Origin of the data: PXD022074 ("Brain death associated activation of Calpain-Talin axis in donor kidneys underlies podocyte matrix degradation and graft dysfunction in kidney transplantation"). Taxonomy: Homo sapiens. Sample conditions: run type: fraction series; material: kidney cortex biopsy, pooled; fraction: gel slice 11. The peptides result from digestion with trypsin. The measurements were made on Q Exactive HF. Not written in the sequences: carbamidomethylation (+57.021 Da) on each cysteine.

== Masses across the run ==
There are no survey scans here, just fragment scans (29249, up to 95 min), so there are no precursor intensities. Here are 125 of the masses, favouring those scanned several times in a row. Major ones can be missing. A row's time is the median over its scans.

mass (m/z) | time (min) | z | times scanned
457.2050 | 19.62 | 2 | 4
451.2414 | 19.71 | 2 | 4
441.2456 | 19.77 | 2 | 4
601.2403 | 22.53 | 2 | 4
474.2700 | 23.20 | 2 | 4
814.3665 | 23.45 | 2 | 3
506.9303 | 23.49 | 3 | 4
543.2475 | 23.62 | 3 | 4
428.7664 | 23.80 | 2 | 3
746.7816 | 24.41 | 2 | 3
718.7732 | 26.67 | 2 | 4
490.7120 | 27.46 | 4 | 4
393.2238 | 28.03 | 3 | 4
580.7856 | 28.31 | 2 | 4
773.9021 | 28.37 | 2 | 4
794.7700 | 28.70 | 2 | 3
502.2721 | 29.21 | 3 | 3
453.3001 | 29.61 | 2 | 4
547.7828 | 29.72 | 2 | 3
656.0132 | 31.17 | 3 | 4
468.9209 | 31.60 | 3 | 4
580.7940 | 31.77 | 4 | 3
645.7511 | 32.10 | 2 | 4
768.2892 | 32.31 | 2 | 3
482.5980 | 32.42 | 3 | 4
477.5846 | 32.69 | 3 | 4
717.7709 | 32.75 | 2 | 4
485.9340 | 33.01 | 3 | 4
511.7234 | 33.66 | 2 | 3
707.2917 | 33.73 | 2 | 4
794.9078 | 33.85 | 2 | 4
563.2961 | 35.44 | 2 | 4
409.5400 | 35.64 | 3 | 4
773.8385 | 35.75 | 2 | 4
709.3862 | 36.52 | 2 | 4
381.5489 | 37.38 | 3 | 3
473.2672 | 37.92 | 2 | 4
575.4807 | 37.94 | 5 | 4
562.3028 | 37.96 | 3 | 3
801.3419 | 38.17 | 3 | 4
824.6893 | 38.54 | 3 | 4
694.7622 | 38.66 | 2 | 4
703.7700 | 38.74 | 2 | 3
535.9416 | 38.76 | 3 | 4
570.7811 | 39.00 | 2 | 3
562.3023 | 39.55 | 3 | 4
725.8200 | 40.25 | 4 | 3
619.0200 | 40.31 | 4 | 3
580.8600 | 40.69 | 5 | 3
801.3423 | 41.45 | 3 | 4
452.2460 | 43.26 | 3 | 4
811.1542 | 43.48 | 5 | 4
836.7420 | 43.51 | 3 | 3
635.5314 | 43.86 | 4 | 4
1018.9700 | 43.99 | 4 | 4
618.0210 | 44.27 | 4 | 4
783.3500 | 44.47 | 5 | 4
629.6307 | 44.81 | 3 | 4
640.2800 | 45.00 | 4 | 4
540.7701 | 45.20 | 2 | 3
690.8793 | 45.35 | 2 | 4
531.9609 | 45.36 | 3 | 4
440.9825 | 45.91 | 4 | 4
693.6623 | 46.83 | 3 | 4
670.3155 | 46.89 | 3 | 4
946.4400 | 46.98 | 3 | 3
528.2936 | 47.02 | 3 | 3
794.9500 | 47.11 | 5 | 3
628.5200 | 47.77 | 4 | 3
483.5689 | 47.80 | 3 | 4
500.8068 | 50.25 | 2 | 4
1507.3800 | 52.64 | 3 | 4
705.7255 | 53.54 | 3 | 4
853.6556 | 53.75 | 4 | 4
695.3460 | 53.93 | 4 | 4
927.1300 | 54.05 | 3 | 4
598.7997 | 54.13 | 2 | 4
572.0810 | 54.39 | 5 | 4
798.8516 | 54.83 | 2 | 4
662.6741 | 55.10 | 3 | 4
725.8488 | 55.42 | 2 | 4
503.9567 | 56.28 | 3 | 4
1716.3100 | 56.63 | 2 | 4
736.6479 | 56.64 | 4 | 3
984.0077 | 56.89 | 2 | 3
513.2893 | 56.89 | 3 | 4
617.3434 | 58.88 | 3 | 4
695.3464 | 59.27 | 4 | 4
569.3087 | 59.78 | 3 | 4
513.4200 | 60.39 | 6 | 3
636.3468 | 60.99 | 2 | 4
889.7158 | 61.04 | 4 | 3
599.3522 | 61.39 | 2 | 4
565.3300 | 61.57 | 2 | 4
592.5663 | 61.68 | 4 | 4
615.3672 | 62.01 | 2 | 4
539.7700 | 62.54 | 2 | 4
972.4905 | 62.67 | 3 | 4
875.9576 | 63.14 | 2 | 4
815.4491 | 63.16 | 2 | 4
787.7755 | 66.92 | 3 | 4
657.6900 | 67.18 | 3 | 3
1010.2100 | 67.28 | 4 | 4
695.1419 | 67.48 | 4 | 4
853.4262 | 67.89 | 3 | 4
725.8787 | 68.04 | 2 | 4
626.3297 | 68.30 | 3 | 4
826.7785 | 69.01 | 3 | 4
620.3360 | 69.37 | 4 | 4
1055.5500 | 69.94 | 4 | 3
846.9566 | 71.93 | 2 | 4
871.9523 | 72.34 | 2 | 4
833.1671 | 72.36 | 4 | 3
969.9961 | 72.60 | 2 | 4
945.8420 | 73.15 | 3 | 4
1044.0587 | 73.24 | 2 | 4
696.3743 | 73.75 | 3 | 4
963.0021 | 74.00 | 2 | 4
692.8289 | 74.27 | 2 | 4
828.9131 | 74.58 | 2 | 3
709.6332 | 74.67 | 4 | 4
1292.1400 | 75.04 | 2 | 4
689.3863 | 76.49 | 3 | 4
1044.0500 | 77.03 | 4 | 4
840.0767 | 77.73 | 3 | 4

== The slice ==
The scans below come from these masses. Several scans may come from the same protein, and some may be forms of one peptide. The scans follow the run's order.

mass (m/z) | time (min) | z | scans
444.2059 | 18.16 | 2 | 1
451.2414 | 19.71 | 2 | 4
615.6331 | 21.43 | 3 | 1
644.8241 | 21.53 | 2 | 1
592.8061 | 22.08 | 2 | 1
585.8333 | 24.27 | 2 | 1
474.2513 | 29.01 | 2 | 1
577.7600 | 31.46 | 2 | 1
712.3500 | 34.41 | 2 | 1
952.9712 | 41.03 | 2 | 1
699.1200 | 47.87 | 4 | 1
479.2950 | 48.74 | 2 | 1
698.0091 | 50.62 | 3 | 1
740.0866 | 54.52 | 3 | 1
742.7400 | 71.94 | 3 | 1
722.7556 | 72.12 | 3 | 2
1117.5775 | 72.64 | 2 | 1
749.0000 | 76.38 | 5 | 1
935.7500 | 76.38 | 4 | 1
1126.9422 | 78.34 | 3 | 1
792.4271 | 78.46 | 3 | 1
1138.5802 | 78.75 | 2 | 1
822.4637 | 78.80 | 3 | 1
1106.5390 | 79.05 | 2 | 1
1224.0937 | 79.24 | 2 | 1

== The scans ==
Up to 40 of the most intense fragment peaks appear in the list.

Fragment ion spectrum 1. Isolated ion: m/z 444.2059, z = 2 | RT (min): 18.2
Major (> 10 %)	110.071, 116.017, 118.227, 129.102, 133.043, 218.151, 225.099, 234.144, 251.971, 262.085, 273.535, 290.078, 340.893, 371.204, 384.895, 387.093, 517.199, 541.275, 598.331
Leading candidate: CENLHSK (highly likely)
Protein: Acyl-coenzyme A synthetase ACSM3, mitochondrial (ACSM3, Q53FZ2)
Peak assignments: [(234.144, "y2"), (371.204, "y3"), (598.331, "y5"), (290.078, "b2"), (517.199, "b4"), (129.102, "y1-18"), (387.093, "b3-17"), (133.043, "a1"), (262.085, "a2"), (225.099, "internal-HS"), (110.071, "immonium H")]

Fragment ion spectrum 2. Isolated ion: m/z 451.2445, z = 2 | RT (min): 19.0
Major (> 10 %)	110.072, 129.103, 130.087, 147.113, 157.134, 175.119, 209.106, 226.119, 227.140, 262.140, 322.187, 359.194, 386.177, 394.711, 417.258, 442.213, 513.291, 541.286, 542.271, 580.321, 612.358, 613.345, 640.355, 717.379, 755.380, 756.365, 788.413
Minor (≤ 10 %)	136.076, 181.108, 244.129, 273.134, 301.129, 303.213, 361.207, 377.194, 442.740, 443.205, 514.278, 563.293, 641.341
Leading candidate: RNNGVVDK (almost certain)
Protein: Bifunctional purine biosynthesis protein ATIC (ATIC, P31939)
Peak assignments: [(147.113, "y1"), (262.140, "y2"), (361.207, "y3"), (442.213, "b4"), (541.286, "b5"), (640.355, "b6"), (755.380, "b7"), (129.103, "y1-18"), (130.087, "y1-17"), (244.129, "y2-18"), (513.291, "a5"), (612.358, "a6"), (442.740, "parent-17(2+)")]

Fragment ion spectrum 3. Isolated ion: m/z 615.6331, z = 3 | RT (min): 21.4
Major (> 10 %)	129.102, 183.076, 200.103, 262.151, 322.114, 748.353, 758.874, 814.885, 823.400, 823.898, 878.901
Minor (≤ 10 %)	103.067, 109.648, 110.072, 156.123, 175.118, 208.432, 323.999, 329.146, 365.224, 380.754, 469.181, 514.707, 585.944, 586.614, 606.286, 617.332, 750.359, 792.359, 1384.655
Leading candidate: AQEANRLNAENEKDSR (highly likely)
Protein: Autophagy-related protein 16-1 (ATG16L1, Q676U5)
Peak assignments: [(175.118, "y1"), (262.151, "y2"), (748.353, "y6"), (758.874, "y13(2+)"), (823.400, "y14(2+)"), (200.103, "b2"), (329.146, "b3"), (606.286, "b11(2+)"), (792.359, "b14(2+)"), (750.359, "y13-17(2+)"), (814.885, "y14-17(2+)"), (878.901, "y15-17(2+)"), (183.076, "b2-17"), (823.898, "y14(2+) M+1")]

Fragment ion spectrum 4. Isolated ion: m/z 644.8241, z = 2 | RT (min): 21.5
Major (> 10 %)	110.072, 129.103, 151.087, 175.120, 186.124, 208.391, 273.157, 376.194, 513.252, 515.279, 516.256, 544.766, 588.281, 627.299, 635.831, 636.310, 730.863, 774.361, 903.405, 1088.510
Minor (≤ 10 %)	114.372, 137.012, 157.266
Leading candidate: LSGKEFNHNSR (almost certain)
Protein: Complement factor H-related protein 5 (CFHR5, Q9BXR6)
Peak assignments: [(175.120, "y1"), (376.194, "y3"), (513.252, "y4"), (627.299, "y5"), (774.361, "y6"), (903.405, "y7"), (516.256, "y8(2+)"), (1088.510, "y9"), (544.766, "y9(2+)"), (588.281, "y10(2+)"), (515.279, "b5"), (636.310, "parent-17(2+)"), (186.124, "internal-GK"), (273.157, "internal-SGK"), (110.072, "immonium H")]

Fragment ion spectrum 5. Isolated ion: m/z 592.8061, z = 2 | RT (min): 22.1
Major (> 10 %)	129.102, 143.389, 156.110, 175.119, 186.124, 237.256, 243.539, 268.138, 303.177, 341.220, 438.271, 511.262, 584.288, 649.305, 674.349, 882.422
Leading candidate: [-17.0265]-QRKDELEQR (almost certain)
Protein: Dystrobrevin beta (DTNB, O60941) (or a close relative)
Peak assignments: [(175.119, "y1"), (303.177, "y2"), (674.349, "y5"), (268.138, "b2"), (511.262, "b4"), (882.422, "b7"), (584.288, "parent-17(2+)")]

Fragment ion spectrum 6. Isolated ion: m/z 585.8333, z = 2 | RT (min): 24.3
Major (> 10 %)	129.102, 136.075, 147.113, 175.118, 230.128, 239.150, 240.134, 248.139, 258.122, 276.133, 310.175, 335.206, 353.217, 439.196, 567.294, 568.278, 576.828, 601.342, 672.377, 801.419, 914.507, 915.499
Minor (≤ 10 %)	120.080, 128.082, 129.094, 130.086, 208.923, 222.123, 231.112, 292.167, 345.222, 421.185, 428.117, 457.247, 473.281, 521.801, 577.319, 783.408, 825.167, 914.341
Leading candidate: QKLEAQQGLR (almost certain)
Protein: Plasmalemma vesicle-associated protein (PLVAP, Q9BX97)
Peak assignments: [(175.118, "y1"), (345.222, "y3"), (473.281, "y4"), (601.342, "y5"), (672.377, "y6"), (801.419, "y7"), (914.507, "y8"), (521.801, "y9(2+)"), (783.408, "y7-18"), (239.150, "b2-18"), (240.134, "b2-17"), (353.217, "b3-17"), (576.828, "parent-18(2+)"), (577.319, "parent-17(2+)")]

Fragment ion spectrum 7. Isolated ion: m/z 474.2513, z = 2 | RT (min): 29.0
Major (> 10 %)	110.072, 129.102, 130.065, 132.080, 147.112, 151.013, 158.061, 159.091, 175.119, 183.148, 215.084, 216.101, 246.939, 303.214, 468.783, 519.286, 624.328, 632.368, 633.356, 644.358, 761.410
Leading candidate: WELSEKR (almost certain)
Protein: Arylsulfatase L (ARSL, P51690)
Peak assignments: [(175.119, "y1"), (303.214, "y2"), (519.286, "y4"), (632.368, "y5"), (761.410, "y6"), (159.091, "immonium W")]

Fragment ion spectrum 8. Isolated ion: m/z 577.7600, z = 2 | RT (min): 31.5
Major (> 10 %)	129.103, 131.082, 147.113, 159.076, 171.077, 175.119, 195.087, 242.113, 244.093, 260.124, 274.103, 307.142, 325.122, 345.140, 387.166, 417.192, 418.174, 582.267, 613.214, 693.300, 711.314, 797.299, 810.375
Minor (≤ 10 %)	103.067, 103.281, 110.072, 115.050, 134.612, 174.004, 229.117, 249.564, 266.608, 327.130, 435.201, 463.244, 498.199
Leading candidate: TGDAVEFQCK (almost certain)
Protein: Complement factor H-related protein 5 (CFHR5, Q9BXR6)
Peak assignments: [(147.113, "y1"), (307.142, "y2"), (435.201, "y3"), (582.267, "y4"), (711.314, "y5"), (810.375, "y6"), (159.076, "b2"), (274.103, "b3"), (345.140, "b4"), (129.103, "y1-18"), (417.192, "y3-18"), (418.174, "y3-17"), (693.300, "y5-18"), (327.130, "b4-18"), (131.082, "a2"), (229.117, "internal-VE"), (244.093, "internal-GDA")]

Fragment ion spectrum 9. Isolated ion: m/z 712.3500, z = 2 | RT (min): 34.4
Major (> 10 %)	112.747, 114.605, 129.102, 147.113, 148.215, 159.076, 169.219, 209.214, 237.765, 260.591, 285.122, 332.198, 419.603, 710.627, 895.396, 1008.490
Leading candidate: SAGSILGESSTEASK (highly likely)
Protein: Transcription factor RelB (RELB, Q01201)
Peak assignments: [(147.113, "y1"), (895.396, "y9"), (1008.490, "y10"), (159.076, "b2"), (129.102, "y1-18"), (285.122, "b4-18")]

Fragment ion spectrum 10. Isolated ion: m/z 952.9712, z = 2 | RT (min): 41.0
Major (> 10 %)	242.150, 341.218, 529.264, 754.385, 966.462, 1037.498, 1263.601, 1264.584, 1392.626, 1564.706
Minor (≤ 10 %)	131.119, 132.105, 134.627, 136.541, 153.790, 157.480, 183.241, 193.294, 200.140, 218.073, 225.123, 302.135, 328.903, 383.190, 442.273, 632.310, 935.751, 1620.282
Leading candidate: IQVTAEPEAPDGPAGPEAR (almost certain)
Protein: Ankyrin repeat domain-containing protein SOWAHC (SOWAHC, Q53LP3)
Peak assignments: [(529.264, "y5"), (754.385, "y8"), (966.462, "y10"), (1037.498, "y11"), (1263.601, "y13"), (632.310, "y13(2+)"), (1392.626, "y14"), (1564.706, "y16"), (242.150, "b2"), (341.218, "b3"), (442.273, "b4"), (225.123, "b2-17"), (302.135, "internal-TAE")]

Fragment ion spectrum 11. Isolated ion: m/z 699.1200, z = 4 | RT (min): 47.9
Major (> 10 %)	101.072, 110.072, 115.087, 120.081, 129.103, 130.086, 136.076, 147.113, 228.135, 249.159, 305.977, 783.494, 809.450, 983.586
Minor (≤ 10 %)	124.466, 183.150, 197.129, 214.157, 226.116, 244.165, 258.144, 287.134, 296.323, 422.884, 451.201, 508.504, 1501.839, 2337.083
Leading candidate: unknown

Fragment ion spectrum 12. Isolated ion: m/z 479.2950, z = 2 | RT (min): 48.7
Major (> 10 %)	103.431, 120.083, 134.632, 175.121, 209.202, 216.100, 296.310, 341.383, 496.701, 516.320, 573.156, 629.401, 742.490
Leading candidate: SQILKNVR (more likely than not) / SQLLILDR (less likely)
Protein: Inter-alpha-trypsin inhibitor heavy chain H1 (ITIH1, P19827), if the peptide is right
Peak assignments (top candidate): [(175.121, "y1"), (516.320, "y4"), (629.401, "y5"), (742.490, "y6"), (216.100, "b2")]

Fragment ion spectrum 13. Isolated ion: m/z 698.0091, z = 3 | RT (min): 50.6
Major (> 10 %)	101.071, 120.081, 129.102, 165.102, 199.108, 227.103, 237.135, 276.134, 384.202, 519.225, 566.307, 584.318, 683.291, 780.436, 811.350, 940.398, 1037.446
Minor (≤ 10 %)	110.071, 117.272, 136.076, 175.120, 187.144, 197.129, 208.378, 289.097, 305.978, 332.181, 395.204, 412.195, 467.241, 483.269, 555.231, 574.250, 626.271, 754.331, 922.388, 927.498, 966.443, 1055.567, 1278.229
Leading candidate: VHFVTPVFQPEGAGACYGR (almost certain)
Protein: Arylsulfatase L (ARSL, P51690)
Peak assignments: [(175.120, "y1"), (395.204, "y3"), (555.231, "y4"), (626.271, "y5"), (683.291, "y6"), (754.331, "y7"), (811.350, "y8"), (940.398, "y9"), (1037.446, "y10"), (519.225, "y10(2+)"), (237.135, "b2"), (384.202, "b3"), (483.269, "b4"), (584.318, "b5"), (780.436, "b7"), (927.498, "b8"), (1055.567, "b9"), (922.388, "y9-18"), (574.250, "y11-18(2+)"), (566.307, "b5-18"), (332.181, "b6-18(2+)"), (197.129, "internal-PV"), (199.108, "internal-TP"), (227.103, "internal-PE"), (276.134, "internal-FQ"), (289.097, "internal-GAC"), (101.071, "immonium Q"), (110.071, "immonium H"), (120.081, "immonium F"), (136.076, "immonium Y")]

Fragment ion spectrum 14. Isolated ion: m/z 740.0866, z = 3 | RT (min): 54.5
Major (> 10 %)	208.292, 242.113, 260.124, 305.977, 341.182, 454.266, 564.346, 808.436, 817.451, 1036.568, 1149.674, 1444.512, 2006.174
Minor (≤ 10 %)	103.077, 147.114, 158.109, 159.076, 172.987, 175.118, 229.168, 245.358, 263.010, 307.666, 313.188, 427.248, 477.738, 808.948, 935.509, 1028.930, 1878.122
Leading candidate: TGTVLIPGTTQLTQKDILYR (highly likely)
Protein: Acyl-coenzyme A synthetase ACSM3, mitochondrial (ACSM3, Q53FZ2)
Peak assignments: [(175.118, "y1"), (564.346, "y4"), (1036.568, "y8"), (1149.674, "y9"), (817.451, "y14(2+)"), (159.076, "b2"), (260.124, "b3"), (808.436, "y14-18(2+)"), (808.948, "y14-17(2+)"), (242.113, "b3-18"), (341.182, "b4-18"), (454.266, "b5-18")]

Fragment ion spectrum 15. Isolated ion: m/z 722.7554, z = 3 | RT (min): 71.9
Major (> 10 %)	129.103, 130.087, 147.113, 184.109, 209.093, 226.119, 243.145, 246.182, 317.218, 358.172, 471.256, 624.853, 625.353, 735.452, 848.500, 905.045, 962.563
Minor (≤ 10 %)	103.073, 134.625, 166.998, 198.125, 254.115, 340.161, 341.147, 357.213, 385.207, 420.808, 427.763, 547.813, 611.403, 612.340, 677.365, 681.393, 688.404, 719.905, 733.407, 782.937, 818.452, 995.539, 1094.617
Leading candidate: NKDLPESALRDLIVATIAVK (almost certain)
Protein: Bifunctional purine biosynthesis protein ATIC (ATIC, P31939)
Peak assignments: [(147.113, "y1"), (246.182, "y2"), (317.218, "y3"), (735.452, "y14(2+)"), (848.500, "y16(2+)"), (905.045, "y17(2+)"), (962.563, "y18(2+)"), (243.145, "b2"), (358.172, "b3"), (471.256, "b4"), (733.407, "b13(2+)"), (782.937, "b14(2+)"), (818.452, "b15(2+)"), (129.103, "y1-18"), (130.087, "y1-17"), (226.119, "b2-17"), (340.161, "b3-18"), (341.147, "b3-17"), (357.213, "internal-KDL")]

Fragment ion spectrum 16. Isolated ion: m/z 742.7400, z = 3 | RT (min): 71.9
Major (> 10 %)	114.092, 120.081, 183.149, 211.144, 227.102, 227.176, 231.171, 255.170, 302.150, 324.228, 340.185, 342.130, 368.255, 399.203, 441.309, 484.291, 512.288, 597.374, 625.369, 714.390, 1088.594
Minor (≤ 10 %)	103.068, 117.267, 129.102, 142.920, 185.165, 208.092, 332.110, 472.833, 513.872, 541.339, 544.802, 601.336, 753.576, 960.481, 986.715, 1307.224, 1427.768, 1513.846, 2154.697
Leading candidate: not identified

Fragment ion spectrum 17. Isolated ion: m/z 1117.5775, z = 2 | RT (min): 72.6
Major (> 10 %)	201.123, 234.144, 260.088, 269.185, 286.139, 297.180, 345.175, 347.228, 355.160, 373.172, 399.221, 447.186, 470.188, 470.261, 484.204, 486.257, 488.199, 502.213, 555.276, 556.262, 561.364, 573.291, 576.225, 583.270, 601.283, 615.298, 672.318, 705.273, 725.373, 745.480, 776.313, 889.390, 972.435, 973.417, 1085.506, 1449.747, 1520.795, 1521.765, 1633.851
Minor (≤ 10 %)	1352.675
Leading candidate: EVSDGIIAPGYEEEALTILSK (highly likely)
Protein: Bifunctional purine biosynthesis protein ATIC (ATIC, P31939)
Peak assignments: [(234.144, "y2"), (347.228, "y3"), (561.364, "y5"), (745.480, "y7"), (1352.675, "y12"), (1449.747, "y13"), (725.373, "y13(2+)"), (1520.795, "y14"), (1633.851, "y15"), (488.199, "b5"), (601.283, "b6"), (470.188, "b5-18"), (583.270, "b6-18"), (201.123, "a2"), (573.291, "a6"), (260.088, "internal-SDG"), (286.139, "internal-DGI"), (373.172, "internal-SDGI"), (399.221, "internal-DGII"), (447.186, "internal-PGYE"), (576.225, "internal-PGYEE"), (705.273, "internal-PGYEEE")]

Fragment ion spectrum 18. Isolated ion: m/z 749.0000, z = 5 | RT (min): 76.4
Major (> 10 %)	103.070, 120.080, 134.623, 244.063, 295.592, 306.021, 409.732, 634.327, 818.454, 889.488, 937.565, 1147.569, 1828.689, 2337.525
Leading candidate: RSGVAYIAAPSGSAADKVVIEACDELGIILAHTNLR picked at isotope +3 (about even)
Protein: Bifunctional purine biosynthesis protein ATIC (ATIC, P31939), if the peptide is right
Peak assignments: [(937.565, "y8"), (634.327, "b6"), (818.454, "b8"), (409.732, "b8(2+)"), (889.488, "b9")]

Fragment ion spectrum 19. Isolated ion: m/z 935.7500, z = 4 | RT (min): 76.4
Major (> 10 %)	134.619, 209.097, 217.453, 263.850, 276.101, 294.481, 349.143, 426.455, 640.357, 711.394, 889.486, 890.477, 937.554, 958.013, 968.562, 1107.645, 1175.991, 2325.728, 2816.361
Leading candidate: RSGVAYIAAPSGSAADKVVIEACDELGIILAHTNLR picked at isotope +2 (about even)
Protein: Bifunctional purine biosynthesis protein ATIC (ATIC, P31939), if the peptide is right
Peak assignments: [(640.357, "y5"), (711.394, "y6"), (937.554, "y8"), (1107.645, "y10"), (889.486, "b9")]

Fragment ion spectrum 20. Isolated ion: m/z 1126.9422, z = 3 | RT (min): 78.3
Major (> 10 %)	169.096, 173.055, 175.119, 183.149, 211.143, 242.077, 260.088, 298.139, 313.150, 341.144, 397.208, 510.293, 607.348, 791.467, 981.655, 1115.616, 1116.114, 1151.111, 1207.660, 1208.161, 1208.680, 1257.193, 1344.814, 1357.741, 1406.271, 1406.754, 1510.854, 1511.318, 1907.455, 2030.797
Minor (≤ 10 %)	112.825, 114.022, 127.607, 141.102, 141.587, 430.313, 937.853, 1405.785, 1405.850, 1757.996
Leading candidate: DGSVPLPAEVLAGGCAGGSQVIFTNPLEIVK[+14.0157]IR (less likely) / DGSVPLPAEVLAGGCAGGSQVIFTNPLE[+14.0157]IVKIR (less likely)
Protein: Electrogenic aspartate/glutamate antiporter SLC25A12, mitochondrial (SLC25A12, O75746), if the peptide is right
Peak assignments (top candidate): [(175.119, "y1"), (430.313, "y3"), (981.655, "y8"), (1115.616, "y21(2+)"), (1151.111, "y22(2+)"), (1207.660, "y23(2+)"), (1257.193, "y24(2+)"), (1405.785, "y27(2+)"), (1510.854, "y29(2+)"), (173.055, "b2"), (260.088, "b3"), (242.077, "b3-18"), (341.144, "b4-18"), (298.139, "internal-PAE"), (313.150, "internal-TNP"), (397.208, "internal-PAEV"), (510.293, "internal-PAEVL"), (607.348, "internal-PLPAEV"), (1208.161, "y23(2+) M+1")]

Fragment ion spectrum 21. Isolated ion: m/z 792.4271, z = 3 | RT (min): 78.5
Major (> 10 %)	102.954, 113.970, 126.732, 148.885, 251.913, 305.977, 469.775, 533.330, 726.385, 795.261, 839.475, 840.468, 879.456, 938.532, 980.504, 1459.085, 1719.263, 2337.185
Leading candidate: NLRNDLLVAADSITNTMSSLVK (highly likely)
Protein: Dystrobrevin beta (DTNB, O60941) (or a close relative)
Peak assignments: [(533.330, "y5"), (879.456, "y8"), (980.504, "y9"), (726.385, "b6"), (839.475, "b7"), (938.532, "b8"), (469.775, "b8(2+)")]

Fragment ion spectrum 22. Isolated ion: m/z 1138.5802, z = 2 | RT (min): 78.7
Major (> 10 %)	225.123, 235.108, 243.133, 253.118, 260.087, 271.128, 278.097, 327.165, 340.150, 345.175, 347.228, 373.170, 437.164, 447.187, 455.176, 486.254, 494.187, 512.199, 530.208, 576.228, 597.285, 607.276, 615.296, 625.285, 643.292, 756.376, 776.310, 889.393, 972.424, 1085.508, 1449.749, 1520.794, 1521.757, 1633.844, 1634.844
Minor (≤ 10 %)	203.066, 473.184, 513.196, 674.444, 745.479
Leading candidate: [+42.0106]-EVSDGIIAPGYEEEALTILSK (about even)
Protein: Bifunctional purine biosynthesis protein ATIC (ATIC, P31939), if the peptide is right
Peak assignments: [(347.228, "y3"), (674.444, "y6"), (745.479, "y7"), (1449.749, "y13"), (1520.794, "y14"), (271.128, "b2"), (473.184, "b4"), (530.208, "b5"), (643.292, "b6"), (756.376, "b7"), (253.118, "b2-18"), (340.150, "b3-18"), (455.176, "b4-18"), (512.199, "b5-18"), (625.285, "b6-18"), (243.133, "a2"), (615.296, "a6"), (203.066, "internal-SD"), (260.087, "internal-SDG"), (373.170, "internal-SDGI"), (447.187, "internal-PGYE"), (576.228, "internal-PGYEE")]

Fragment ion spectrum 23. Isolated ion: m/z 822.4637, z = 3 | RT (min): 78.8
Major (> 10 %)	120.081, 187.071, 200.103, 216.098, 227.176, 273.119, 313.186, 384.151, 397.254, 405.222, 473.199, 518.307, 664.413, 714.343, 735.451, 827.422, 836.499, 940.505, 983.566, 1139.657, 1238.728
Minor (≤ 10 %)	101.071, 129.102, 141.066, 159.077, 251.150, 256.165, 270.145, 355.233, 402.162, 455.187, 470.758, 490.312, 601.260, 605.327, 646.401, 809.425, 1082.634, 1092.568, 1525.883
Leading candidate: ADSQAQLLLSTVVGVFTAPGLHLK (almost certain)
Protein: Angiotensinogen (AGT, P01019)
Peak assignments: [(397.254, "y3"), (664.413, "y6"), (735.451, "y7"), (836.499, "y8"), (983.566, "y9"), (1082.634, "y10"), (1139.657, "y11"), (1238.728, "y12"), (1525.883, "y15"), (187.071, "b2"), (402.162, "b4"), (473.199, "b5"), (601.260, "b6"), (714.343, "b7"), (827.422, "b8"), (940.505, "b9"), (129.102, "y1-18"), (384.151, "b4-18"), (455.187, "b5-18"), (159.077, "a2"), (200.103, "internal-QA"), (216.098, "internal-SQ"), (227.176, "internal-LL"), (251.150, "internal-LH"), (256.165, "internal-VVG"), (270.145, "internal-TAP"), (313.186, "internal-AQL"), (355.233, "internal-QLL"), (405.222, "internal-PGLH"), (518.307, "internal-PGLHL"), (101.071, "immonium Q"), (120.081, "immonium F")]

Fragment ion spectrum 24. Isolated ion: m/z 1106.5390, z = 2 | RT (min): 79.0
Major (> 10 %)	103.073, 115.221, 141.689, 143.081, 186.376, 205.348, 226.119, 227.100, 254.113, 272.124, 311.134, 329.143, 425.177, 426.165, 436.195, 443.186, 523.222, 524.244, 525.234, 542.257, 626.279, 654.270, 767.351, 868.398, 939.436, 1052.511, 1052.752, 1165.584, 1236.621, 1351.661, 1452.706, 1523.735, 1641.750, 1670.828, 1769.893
Leading candidate: [+42.0106]-TQGNVFATDAILATLMSCTR (highly likely)
Protein: Eukaryotic translation initiation factor 3 subunit D (EIF3D, O15371)
Peak assignments: [(436.195, "y3"), (523.222, "y4"), (654.270, "y5"), (767.351, "y6"), (868.398, "y7"), (939.436, "y8"), (1052.511, "y9"), (1165.584, "y10"), (1236.621, "y11"), (1351.661, "y12"), (1452.706, "y13"), (1523.735, "y14"), (1670.828, "y15"), (1769.893, "y16"), (272.124, "b2"), (329.143, "b3"), (443.186, "b4"), (542.257, "b5"), (254.113, "b2-18"), (311.134, "b3-18"), (425.177, "b4-18"), (426.165, "b4-17"), (524.244, "b5-18"), (525.234, "b5-17")]

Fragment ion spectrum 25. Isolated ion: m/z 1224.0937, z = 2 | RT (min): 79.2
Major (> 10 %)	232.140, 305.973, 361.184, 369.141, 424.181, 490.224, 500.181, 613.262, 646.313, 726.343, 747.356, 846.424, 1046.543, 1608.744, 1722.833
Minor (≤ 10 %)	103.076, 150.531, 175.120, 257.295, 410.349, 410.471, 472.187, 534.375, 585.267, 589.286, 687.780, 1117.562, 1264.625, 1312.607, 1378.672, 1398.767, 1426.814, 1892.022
Leading candidate: [-17.0265]-QAADMILLDDNFASIVTGVEEGR (almost certain)
Protein: Sodium/potassium-transporting ATPase subunit alpha-1 (ATP1A1, P05023) (or a close relative)
Peak assignments: [(175.120, "y1"), (232.140, "y2"), (361.184, "y3"), (490.224, "y4"), (589.286, "y5"), (646.313, "y6"), (747.356, "y7"), (846.424, "y8"), (1046.543, "y10"), (1378.672, "y13"), (1608.744, "y15"), (369.141, "b4"), (500.181, "b5"), (613.262, "b6"), (726.343, "b7"), (1312.607, "b12-18"), (472.187, "a5"), (585.267, "a6")]

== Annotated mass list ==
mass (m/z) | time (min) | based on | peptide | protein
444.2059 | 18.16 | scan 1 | CENLHSK | ACSM3
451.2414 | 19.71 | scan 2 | RNNGVVDK | ATIC
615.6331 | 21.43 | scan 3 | AQEANRLNAENEKDSR | ATG16L1
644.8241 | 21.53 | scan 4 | LSGKEFNHNSR | CFHR5
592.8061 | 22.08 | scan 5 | [-17.0265]-QRKDELEQR | DTNB (or a close relative)
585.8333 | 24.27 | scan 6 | QKLEAQQGLR | PLVAP
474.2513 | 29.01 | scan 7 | WELSEKR | ARSL
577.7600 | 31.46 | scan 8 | TGDAVEFQCK | CFHR5
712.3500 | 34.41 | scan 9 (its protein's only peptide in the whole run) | SAGSILGESSTEASK | RELB (rests on one peptide)
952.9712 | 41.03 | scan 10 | IQVTAEPEAPDGPAGPEAR | SOWAHC
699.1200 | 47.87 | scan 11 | not assigned | -
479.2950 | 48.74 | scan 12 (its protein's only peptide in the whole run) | SQILKNVR (uncertain) | ITIH1, if the peptide is right (rests on one peptide)
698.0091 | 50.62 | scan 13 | VHFVTPVFQPEGAGACYGR | ARSL
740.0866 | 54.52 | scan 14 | TGTVLIPGTTQLTQKDILYR | ACSM3
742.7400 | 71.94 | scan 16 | not assigned | -
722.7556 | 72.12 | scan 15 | NKDLPESALRDLIVATIAVK | ATIC
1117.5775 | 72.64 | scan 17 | EVSDGIIAPGYEEEALTILSK | ATIC
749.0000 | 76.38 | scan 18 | RSGVAYIAAPSGSAADKVVIEACDELGIILAHTNLR picked at isotope +3 (uncertain) | ATIC, if the peptide is right
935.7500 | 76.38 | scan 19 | RSGVAYIAAPSGSAADKVVIEACDELGIILAHTNLR picked at isotope +2 (uncertain) | ATIC, if the peptide is right
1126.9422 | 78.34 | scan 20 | DGSVPLPAEVLAGGCAGGSQVIFTNPLEIVK[+14.0157]IR (only a guess) | SLC25A12, if the peptide is right
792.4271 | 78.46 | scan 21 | NLRNDLLVAADSITNTMSSLVK | DTNB (or a close relative)
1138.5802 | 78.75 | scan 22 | [+42.0106]-EVSDGIIAPGYEEEALTILSK (only a guess) | ATIC, if the peptide is right
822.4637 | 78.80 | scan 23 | ADSQAQLLLSTVVGVFTAPGLHLK | AGT
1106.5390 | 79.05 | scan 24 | [+42.0106]-TQGNVFATDAILATLMSCTR | EIF3D
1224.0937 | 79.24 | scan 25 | [-17.0265]-QAADMILLDDNFASIVTGVEEGR | ATP1A1 (or a close relative)

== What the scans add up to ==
- Scans 1 and 14: 2 peptides of Acyl-coenzyme A synthetase ACSM3, mitochondrial (ACSM3, Q53FZ2). These scans cover residues 143-162 and 188-194 of its 586 residues.
- Scans 2, 15 and 17: 3 peptides of Bifunctional purine biosynthesis protein ATIC (ATIC, P31939). These scans cover residues 336-356, 390-397 and 407-426 of its 592 residues. Scans 18, 19 and 22 may belong here too.
- Scans 4 and 8: 2 peptides of Complement factor H-related protein 5 (CFHR5, Q9BXR6). These scans cover residues 344-354 and 533-542 of its 569 residues.
- Scans 5 and 21: 2 peptides of Dystrobrevin beta (DTNB, O60941). These scans cover residues 487-495 and 583-604 of its 627 residues. Each could also come from a close relative.
- Scans 7 and 13: 2 peptides of Arylsulfatase L (ARSL, P51690). These scans cover residues 184-190 and 477-495 of its 589 residues.